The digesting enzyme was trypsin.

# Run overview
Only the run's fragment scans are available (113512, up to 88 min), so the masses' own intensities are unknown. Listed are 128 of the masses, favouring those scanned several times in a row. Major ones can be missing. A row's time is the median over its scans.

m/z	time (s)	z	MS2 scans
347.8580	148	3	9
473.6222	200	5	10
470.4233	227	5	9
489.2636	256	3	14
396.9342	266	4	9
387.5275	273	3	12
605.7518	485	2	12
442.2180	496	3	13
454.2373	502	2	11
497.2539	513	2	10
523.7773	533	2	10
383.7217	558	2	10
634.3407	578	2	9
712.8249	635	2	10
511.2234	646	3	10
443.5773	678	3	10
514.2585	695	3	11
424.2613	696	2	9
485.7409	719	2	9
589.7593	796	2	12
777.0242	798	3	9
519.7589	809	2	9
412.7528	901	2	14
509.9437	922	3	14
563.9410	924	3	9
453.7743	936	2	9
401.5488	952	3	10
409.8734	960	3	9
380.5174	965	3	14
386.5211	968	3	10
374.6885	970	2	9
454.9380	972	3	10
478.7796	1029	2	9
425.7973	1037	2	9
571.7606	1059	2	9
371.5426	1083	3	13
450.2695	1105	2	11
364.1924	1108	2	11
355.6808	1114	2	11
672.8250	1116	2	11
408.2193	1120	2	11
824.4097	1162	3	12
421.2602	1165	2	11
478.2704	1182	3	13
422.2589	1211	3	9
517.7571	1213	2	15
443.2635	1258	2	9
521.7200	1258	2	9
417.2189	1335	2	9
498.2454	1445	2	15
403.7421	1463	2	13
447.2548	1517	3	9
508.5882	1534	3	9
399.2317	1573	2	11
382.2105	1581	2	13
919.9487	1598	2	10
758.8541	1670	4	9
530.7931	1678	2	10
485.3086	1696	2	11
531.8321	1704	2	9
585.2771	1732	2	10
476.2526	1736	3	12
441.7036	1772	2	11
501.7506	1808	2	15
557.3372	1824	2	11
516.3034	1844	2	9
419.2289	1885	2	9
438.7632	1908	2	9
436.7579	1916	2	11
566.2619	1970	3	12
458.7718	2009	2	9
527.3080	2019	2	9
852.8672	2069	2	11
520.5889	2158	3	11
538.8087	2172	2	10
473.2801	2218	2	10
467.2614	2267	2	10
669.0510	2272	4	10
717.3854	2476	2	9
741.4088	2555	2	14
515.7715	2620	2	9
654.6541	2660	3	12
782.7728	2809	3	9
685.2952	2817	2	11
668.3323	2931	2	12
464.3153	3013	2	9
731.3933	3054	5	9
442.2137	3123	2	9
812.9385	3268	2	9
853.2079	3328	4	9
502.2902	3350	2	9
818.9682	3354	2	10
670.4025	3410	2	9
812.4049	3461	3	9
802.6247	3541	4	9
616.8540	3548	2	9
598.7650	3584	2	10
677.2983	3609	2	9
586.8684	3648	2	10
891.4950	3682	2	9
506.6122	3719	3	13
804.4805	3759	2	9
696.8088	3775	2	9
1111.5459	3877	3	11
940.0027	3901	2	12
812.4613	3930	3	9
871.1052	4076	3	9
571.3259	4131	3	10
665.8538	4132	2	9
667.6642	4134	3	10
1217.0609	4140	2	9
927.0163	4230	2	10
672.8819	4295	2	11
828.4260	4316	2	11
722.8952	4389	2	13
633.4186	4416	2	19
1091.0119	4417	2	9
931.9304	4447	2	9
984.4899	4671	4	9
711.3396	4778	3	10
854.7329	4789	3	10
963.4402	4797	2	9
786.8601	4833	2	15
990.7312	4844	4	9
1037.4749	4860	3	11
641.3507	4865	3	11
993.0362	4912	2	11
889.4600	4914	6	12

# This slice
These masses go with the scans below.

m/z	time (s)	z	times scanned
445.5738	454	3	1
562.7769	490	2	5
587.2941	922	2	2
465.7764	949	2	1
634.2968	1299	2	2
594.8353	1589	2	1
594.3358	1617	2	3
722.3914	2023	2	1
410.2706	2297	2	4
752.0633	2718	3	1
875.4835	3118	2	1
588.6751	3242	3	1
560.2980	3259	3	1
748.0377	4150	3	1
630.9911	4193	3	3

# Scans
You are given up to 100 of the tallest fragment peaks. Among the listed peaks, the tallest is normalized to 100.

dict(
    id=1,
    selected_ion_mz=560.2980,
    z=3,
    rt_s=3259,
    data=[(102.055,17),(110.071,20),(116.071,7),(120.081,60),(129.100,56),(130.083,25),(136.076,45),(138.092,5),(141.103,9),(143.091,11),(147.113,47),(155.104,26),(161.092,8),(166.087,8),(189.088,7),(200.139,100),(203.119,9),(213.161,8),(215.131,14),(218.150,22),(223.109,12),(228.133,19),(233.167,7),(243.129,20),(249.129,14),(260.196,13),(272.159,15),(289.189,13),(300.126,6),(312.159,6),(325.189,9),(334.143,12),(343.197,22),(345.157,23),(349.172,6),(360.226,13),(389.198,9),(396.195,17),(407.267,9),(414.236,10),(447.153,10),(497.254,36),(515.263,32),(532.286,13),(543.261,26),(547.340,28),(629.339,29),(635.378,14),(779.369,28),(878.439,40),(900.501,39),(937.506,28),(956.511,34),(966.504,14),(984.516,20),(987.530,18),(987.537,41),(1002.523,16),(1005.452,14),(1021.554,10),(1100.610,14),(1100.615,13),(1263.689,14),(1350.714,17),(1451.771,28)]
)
Fragment annotation:
H immonium	110.07
F immonium	120.08
Y immonium	136.08
y1	147.11
a2	200.14
b2	228.13
y2	260.20
b3-NH3	312.16
y3	407.27
y5	635.38
y7	900.50
y8	987.53
y9	1100.61
y10	1263.69
y11	1350.71
y12	1451.77
Peptide candidates:
1. NLTSYLSHQIDFLK (very high)

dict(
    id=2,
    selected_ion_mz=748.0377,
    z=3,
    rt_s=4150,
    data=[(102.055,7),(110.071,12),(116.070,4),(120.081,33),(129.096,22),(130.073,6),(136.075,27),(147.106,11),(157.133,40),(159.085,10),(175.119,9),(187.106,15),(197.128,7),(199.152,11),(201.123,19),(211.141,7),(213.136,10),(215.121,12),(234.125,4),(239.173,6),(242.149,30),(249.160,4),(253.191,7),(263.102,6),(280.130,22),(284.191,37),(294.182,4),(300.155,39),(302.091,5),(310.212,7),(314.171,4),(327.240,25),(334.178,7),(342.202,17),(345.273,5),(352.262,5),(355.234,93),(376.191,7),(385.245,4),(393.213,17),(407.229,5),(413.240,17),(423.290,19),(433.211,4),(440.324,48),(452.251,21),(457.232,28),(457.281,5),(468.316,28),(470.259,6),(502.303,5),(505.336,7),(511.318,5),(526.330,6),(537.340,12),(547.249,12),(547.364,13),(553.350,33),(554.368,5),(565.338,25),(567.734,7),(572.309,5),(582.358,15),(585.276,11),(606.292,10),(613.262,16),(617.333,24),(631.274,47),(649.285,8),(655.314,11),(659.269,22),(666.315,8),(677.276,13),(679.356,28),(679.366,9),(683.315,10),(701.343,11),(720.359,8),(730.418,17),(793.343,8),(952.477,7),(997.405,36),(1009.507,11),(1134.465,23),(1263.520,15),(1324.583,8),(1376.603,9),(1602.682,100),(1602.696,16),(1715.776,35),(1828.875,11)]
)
Fragment annotation:
E immonium	102.06
H immonium	110.07
F immonium	120.08
a2	157.13
y1	175.12
b3	300.16
int. IDL	342.20
a4	385.25
b4	413.24
b5	526.33
y4	547.25
y9(2+)	567.73
int. PELEH	606.29
y13-NH3(2+)	793.34
y8	997.41
y9	1134.47
y10	1263.52
y11	1376.60
y13	1602.68
y14	1715.78
y15	1828.88
Peptide candidates:
1. AIDLLLPELEHGMFDENER via the M+1 peak (very high)

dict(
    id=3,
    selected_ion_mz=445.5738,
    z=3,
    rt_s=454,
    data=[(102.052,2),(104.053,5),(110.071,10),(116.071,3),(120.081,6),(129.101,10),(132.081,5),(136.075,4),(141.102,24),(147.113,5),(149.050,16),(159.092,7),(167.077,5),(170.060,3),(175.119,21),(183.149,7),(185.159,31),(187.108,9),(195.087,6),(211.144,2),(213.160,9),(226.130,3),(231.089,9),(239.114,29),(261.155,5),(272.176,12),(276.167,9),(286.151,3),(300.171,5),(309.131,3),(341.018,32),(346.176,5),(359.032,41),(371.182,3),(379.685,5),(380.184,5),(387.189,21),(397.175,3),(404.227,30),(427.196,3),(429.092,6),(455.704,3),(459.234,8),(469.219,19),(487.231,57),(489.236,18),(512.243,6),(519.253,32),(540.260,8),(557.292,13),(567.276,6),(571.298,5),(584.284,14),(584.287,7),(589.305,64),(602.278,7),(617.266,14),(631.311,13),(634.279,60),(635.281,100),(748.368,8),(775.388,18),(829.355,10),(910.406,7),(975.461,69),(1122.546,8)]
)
Fragment annotation:
H immonium	110.07
y1-H2O	129.10
y1	147.11
b2	213.16
y2	261.16
y7(2+)	427.20
y8(2+)	455.70
y9(2+)	512.24
y5	602.28
y8	910.41
y10	1122.55
Peptide candidates:
1. VIVIGHNPEDNK (high)

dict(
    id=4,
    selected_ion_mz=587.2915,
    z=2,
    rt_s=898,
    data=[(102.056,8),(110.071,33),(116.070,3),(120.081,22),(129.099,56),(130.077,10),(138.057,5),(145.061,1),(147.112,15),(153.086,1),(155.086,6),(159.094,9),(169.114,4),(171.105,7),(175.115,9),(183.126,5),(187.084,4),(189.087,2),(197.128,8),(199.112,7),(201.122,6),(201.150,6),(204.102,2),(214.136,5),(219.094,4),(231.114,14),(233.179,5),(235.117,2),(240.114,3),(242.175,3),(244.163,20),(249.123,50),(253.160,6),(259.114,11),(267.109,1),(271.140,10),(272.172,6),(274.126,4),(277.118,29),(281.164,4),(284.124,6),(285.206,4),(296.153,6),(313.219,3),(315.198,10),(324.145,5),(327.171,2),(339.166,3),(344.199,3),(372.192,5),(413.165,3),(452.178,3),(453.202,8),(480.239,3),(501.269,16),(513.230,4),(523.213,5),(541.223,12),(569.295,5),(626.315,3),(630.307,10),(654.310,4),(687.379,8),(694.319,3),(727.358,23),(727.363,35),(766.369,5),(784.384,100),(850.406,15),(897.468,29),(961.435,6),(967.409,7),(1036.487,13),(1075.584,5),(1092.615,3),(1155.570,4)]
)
Fragment annotation:
a1	102.06
F immonium	120.08
y1	147.11
y2	244.16
a2	249.12
b2	277.12
int. GPE	284.12
y3	315.20
b3-H2O	372.19
int. PEGE	413.17
y5	501.27
y6	630.31
y7	727.36
y8-H2O	766.37
y8	784.38
y9	897.47
Peptide candidates:
1. EFIGPEGEAPK (very high)

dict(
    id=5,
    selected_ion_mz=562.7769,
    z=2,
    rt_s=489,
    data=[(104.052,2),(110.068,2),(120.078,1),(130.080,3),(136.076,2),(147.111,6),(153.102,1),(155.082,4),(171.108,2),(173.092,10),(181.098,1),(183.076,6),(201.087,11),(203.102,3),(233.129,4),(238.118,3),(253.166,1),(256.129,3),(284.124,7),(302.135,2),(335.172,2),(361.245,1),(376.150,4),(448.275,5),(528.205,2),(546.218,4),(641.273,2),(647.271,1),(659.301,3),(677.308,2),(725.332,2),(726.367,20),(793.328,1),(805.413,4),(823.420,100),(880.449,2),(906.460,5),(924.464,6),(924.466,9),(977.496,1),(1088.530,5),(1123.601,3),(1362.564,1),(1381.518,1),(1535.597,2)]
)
Fragment annotation:
Y immonium	136.08
y1	147.11
a2	173.09
b2-H2O	183.08
b2	201.09
b3-H2O	284.12
b3	302.14
y3	361.25
int. PYD	376.15
y4	448.28
y6	726.37
y7-H2O	805.41
y7	823.42
y8-H2O	906.46
y8	924.47
y9-H2O	977.50
Peptide candidates:
1. EATPYDSTIK (very high)

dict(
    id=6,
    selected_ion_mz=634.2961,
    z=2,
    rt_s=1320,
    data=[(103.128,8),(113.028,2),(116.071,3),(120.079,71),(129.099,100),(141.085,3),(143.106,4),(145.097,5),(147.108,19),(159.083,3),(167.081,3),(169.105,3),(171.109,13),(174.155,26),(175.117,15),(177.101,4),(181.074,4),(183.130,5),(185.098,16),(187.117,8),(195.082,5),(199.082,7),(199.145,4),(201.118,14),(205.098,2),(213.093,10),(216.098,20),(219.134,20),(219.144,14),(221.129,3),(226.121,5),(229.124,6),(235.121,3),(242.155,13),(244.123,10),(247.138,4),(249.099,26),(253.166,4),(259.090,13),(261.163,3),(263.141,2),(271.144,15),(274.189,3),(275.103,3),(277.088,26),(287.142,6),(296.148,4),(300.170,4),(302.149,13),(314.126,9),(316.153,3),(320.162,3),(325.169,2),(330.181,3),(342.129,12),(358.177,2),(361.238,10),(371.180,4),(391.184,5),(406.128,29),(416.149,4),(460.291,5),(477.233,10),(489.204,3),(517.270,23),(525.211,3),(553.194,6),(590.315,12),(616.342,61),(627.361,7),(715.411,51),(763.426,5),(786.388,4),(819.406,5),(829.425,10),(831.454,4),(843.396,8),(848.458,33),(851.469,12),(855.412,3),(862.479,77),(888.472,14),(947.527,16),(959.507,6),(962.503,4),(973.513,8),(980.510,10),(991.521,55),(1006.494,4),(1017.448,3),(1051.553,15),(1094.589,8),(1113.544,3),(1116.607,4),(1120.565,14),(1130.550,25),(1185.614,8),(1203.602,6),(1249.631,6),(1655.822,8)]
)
Fragment annotation:
F immonium	120.08
y1	175.12
y2	274.19
b2	277.09
b3-CH4SO	342.13
b3	406.13
y4	517.27
b4	553.19
y5	616.34
y6	715.41
y7	862.48
y8-H2O	973.51
y8	991.52
y9	1120.57
Peptide candidates:
1. M(ox)EEFVVENVR (high)

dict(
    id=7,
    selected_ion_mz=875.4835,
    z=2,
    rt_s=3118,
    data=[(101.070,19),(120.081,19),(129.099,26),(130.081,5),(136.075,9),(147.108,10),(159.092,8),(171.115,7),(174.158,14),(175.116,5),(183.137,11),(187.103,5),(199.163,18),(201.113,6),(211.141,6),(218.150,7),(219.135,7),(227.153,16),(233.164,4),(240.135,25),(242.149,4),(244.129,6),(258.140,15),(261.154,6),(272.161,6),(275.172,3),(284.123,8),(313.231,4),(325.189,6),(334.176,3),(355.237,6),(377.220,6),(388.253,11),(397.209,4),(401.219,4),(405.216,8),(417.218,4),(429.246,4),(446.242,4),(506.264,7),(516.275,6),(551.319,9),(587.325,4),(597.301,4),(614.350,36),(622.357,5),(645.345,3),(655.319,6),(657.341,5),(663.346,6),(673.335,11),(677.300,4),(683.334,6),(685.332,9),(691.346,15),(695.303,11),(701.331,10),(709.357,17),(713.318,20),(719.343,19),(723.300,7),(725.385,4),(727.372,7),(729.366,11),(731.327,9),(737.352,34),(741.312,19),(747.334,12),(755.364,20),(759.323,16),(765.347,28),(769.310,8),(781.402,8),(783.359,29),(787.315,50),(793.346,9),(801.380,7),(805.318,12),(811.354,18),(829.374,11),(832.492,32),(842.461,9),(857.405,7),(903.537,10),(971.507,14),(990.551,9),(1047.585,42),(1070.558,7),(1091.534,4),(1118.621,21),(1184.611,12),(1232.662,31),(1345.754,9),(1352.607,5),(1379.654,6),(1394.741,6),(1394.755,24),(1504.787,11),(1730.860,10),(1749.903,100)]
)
Fragment annotation:
F immonium	120.08
Y immonium	136.08
y2	218.15
b3-H2O	240.14
int. AVA	242.15
b3	258.14
int. SVF	334.18
a4	377.22
y4	388.25
b4	405.22
int. FLNA	446.24
y5	551.32
y6	622.36
y8	832.49
y9	903.54
y10	990.55
y11	1047.59
y12	1118.62
y13	1232.66
y14	1345.75
Peptide candidates:
1. ASVFLNAGSAPLAYAVAK (very high)

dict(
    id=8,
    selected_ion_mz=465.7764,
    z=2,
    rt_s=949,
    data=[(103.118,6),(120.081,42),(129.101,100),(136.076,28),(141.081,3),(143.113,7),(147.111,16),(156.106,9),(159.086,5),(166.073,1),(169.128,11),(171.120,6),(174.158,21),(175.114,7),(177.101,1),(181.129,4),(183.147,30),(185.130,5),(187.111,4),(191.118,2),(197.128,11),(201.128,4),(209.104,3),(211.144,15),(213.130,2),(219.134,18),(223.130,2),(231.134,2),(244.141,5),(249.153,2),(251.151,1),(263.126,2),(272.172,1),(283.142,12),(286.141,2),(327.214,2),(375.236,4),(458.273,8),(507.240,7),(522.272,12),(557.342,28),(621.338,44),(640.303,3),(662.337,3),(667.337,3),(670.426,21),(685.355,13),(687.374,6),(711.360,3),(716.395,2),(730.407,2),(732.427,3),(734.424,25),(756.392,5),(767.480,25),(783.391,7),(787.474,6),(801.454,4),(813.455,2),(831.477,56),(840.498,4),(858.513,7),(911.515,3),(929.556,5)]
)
Fragment annotation:
b2	197.13
y3	375.24
y4-CH4SO	458.27
y4	522.27
y5-CH4SO	557.34
y5	621.34
y6-CH4SO	670.43
y6	734.42
y7-CH4SO	767.48
y7	831.48
Peptide candidates:
1. VPIVM(ox)VTR (very high)

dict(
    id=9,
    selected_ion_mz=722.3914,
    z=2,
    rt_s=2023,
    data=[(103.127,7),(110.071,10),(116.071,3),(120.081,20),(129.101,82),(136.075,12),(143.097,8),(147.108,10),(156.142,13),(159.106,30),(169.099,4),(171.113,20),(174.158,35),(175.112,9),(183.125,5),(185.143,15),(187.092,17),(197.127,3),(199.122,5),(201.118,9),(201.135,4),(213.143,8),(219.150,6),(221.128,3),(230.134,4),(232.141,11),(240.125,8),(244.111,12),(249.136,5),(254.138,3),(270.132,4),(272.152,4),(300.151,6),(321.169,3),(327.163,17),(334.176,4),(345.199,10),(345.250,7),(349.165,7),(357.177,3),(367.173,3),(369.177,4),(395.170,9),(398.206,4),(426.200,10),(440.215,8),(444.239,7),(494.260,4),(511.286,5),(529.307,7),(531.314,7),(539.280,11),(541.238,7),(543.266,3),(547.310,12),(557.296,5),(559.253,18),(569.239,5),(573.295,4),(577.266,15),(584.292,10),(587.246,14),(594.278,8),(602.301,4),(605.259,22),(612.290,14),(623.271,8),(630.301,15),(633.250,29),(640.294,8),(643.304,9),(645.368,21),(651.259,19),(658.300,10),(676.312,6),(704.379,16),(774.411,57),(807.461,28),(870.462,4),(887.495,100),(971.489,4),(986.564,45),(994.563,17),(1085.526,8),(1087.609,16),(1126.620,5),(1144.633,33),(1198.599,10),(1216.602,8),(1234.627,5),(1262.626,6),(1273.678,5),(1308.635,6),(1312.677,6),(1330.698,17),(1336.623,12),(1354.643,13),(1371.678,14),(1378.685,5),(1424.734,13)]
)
Fragment annotation:
b2	171.11
y2	232.14
b4	357.18
b5-H2O	440.22
b6-H2O	539.28
b6	557.30
y6	645.37
y7	774.41
y8-NH3	870.46
y8	887.50
y9	986.56
y10	1087.61
y11-H2O	1126.62
y11	1144.63
y12	1273.68
y13-H2O	1312.68
y13	1330.70
Peptide candidates:
1. IGEGTVIENSVIGR (very high)

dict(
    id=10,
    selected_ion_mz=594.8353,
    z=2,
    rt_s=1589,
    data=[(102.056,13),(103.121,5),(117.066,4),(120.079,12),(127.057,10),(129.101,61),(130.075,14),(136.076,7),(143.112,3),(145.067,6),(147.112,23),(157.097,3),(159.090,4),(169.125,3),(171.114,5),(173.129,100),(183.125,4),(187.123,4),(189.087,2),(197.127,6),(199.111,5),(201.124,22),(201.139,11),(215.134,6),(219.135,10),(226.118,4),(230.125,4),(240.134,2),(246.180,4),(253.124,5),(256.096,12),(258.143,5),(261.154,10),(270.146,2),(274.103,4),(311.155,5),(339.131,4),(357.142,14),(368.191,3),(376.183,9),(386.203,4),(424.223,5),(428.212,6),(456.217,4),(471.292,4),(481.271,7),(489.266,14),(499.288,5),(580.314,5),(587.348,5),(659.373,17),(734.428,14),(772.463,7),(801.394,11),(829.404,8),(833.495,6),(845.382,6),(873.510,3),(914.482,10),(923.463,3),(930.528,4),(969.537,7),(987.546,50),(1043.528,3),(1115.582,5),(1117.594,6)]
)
Fragment annotation:
y1-H2O	129.10
y1	147.11
int. VG	157.10
int. LG	171.11
a2	173.13
b2	201.12
b3-H2O	240.13
b3	258.14
y2	261.15
y3	376.18
y4	489.27
y6	659.37
y7	772.46
y8	873.51
y9	930.53
y10-H2O	969.54
y10	987.55
Peptide candidates:
1. TVGGTLGIIDNK via the M+1 peak (very high)

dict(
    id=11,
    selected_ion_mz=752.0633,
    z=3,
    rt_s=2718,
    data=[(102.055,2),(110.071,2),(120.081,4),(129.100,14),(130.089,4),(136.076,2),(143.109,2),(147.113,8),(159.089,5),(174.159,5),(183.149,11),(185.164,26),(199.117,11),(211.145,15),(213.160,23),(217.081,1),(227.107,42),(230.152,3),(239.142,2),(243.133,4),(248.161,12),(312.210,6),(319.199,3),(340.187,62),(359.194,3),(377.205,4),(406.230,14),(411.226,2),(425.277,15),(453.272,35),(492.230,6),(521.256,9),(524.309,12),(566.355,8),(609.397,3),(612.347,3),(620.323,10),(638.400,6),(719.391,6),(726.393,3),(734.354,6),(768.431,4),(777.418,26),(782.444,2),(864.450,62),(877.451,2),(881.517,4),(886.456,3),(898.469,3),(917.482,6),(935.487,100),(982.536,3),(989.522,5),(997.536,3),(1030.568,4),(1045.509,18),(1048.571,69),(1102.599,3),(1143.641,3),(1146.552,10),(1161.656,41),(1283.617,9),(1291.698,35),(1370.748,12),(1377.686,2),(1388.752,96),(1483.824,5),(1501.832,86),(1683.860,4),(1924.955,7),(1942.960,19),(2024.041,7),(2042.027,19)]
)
Fragment annotation:
E immonium	102.06
H immonium	110.07
y1-NH3	130.09
y1	147.11
a2	185.16
b2	213.16
y2-H2O	230.15
y2	248.16
y3-H2O	359.19
y3	377.21
y4	492.23
y6	734.35
y9	1045.51
y10	1146.55
y11	1283.62
y18-H2O	1924.96
y18	1942.96
y19	2042.03
Peptide candidates:
1. VLVATSSSLLHTPVDLEN(deam)ETK (very high)

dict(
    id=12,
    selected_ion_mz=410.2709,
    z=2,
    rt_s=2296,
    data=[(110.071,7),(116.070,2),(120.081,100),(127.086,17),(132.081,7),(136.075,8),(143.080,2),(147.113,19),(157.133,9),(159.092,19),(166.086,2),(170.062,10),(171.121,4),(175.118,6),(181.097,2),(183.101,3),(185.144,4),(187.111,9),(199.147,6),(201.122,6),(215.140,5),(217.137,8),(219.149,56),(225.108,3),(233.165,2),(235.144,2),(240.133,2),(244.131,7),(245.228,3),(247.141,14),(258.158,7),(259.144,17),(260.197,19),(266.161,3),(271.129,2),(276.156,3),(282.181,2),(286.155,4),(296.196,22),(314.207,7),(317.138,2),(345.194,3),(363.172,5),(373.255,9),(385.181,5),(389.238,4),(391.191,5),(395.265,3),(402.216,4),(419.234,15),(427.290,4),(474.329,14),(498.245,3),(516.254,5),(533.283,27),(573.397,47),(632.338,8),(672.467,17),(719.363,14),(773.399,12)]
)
Fragment annotation:
F immonium	120.08
y1	147.11
int. VT	201.12
int. TI	215.14
a2	219.15
b2	247.14
y2	260.20
int. VTI-H2O	296.20
int. VTI	314.21
int. VTII	427.29
y4	474.33
y5	573.40
y6	672.47
Peptide candidates:
1. FVVTIIK (high)

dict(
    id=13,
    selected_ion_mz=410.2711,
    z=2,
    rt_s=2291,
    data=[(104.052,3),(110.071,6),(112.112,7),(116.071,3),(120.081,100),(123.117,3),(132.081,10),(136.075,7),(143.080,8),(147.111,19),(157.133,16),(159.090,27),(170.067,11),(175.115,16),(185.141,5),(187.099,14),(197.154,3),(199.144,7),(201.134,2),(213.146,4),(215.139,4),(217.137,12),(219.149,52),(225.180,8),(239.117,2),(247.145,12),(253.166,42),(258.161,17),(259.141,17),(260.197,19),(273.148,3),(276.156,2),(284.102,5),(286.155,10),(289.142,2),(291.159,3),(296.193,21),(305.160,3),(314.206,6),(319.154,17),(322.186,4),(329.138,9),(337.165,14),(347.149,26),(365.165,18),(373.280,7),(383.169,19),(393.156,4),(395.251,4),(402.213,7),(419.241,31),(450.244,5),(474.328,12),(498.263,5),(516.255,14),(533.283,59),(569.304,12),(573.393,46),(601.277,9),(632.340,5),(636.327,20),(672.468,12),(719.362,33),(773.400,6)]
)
Same precursor as scan 12 and at about the same time. Recurring here: scan 12's b2, y1, y2, y4, y5 and y6.
Fragment annotation:
F immonium	120.08
y1	147.11
a2	219.15
b2	247.15
y2	260.20
int. VTI	314.21
y3	373.28
y4	474.33
y5	573.39
y6	672.47
Peptide candidates:
1. FVVTIIK (very high)

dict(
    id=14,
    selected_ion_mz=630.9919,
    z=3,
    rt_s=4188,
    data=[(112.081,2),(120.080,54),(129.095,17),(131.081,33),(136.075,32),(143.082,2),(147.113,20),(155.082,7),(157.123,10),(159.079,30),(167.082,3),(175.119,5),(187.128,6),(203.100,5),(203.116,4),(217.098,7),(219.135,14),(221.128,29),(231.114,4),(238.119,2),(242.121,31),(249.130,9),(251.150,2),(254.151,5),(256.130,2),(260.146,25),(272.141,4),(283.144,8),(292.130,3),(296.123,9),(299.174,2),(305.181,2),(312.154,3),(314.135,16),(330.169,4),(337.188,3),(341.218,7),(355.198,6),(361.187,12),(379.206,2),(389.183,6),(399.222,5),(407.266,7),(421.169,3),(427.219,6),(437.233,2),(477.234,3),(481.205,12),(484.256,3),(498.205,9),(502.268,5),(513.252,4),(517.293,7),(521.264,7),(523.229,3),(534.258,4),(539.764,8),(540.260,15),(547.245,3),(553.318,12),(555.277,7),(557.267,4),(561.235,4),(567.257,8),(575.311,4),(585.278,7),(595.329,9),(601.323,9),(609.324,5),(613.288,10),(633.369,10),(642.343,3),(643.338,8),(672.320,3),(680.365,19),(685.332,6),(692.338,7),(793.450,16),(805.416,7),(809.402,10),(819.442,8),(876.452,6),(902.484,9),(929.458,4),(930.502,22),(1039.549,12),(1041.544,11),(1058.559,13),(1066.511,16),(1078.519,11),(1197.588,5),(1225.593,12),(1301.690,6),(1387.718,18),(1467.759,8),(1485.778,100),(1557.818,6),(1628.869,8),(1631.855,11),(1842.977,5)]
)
Fragment annotation:
F immonium	120.08
a2	131.08
y1	147.11
b2	159.08
int. PSE-H2O	296.12
int. SEI-H2O	312.15
int. PSE	314.14
int. SEI	330.17
int. IQH	379.21
b4-H2O	389.18
y3	407.27
int. ASDF	421.17
int. PSEI	427.22
y9-NH3(2+)	521.26
int. PSEIQ	555.28
y5	609.32
y11-NH3(2+)	642.34
y6	680.37
b13(2+)	685.33
int. PSEIQH	692.34
y7	793.45
y16(2+)	902.48
y8	930.50
y9-NH3	1041.54
y9	1058.56
y12	1387.72
y13-NH3	1467.76
y14	1631.86
Peptide candidates:
1. SATFPSEIQHLASDFLK (very high)

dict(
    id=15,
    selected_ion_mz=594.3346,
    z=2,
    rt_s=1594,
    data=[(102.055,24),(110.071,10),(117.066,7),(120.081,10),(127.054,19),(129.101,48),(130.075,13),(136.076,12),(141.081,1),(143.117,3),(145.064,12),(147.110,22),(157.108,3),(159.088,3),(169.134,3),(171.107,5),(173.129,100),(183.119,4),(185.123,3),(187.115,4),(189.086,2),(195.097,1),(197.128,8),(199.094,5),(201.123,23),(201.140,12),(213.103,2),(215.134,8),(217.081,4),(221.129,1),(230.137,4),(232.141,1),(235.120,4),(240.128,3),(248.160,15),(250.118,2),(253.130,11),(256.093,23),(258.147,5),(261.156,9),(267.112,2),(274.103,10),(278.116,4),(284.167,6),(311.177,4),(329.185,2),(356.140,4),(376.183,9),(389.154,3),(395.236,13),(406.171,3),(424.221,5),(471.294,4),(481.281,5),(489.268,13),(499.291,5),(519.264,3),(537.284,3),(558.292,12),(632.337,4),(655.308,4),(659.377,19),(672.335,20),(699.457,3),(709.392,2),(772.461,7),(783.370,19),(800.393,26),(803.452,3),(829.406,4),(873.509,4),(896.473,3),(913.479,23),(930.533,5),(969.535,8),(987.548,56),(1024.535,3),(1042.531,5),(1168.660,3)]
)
Fragment annotation:
y1	147.11
a2	173.13
b2	201.12
b3	258.15
y2	261.16
int. GGTL	329.19
y3	376.18
y4	489.27
y6	659.38
y7	772.46
y8	873.51
y9	930.53
y10-H2O	969.54
y10	987.55
b11-NH3	1024.54
Peptide candidates:
1. TVGGTLGIIDNK (very high)

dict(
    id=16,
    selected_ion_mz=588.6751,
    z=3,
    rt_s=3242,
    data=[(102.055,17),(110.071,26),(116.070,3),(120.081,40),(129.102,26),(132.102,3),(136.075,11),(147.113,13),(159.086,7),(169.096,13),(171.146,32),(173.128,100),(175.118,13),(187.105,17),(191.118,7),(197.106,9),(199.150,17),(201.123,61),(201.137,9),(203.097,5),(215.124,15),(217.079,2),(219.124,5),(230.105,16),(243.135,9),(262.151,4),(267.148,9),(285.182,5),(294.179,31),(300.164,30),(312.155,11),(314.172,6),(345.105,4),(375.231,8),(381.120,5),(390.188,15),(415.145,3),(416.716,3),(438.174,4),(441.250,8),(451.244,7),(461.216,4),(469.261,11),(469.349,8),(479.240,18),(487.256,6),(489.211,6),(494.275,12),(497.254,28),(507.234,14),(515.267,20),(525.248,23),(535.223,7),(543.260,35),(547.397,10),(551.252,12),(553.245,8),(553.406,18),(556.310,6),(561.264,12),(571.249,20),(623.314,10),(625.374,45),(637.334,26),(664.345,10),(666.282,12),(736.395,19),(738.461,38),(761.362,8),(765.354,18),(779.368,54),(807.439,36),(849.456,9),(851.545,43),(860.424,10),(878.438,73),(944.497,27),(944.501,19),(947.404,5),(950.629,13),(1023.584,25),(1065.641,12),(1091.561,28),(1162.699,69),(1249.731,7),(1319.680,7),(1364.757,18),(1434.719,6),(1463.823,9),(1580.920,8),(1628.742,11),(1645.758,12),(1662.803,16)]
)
Fragment annotation:
H immonium	110.07
a2	173.13
y1	175.12
b2	201.12
y2	262.15
int. PDV	312.16
int. VVD	314.17
y3	375.23
int. DSPD	415.15
y4-H2O	494.28
y5	625.37
y6	738.46
y7	851.55
y8	950.63
y9	1065.64
y10	1162.70
y11	1249.73
y12	1364.76
y13	1463.82
Peptide candidates:
1. TVVVDSPDVLILHLSR via the M+1 peak (very high)

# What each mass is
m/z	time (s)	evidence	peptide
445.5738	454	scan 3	VIVIGHNPEDNK
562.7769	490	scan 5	EATPYDSTIK
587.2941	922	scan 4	EFIGPEGEAPK
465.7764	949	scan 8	VPIVM(ox)VTR
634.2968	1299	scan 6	M(ox)EEFVVENVR
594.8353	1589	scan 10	TVGGTLGIIDNK via the M+1 peak
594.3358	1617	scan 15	TVGGTLGIIDNK
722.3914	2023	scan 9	IGEGTVIENSVIGR
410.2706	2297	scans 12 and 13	FVVTIIK
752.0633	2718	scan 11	VLVATSSSLLHTPVDLEN(deam)ETK
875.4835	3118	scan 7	ASVFLNAGSAPLAYAVAK
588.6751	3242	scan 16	TVVVDSPDVLILHLSR via the M+1 peak
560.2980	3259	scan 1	NLTSYLSHQIDFLK
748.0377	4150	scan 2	AIDLLLPELEHGMFDENER via the M+1 peak
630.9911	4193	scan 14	SATFPSEIQHLASDFLK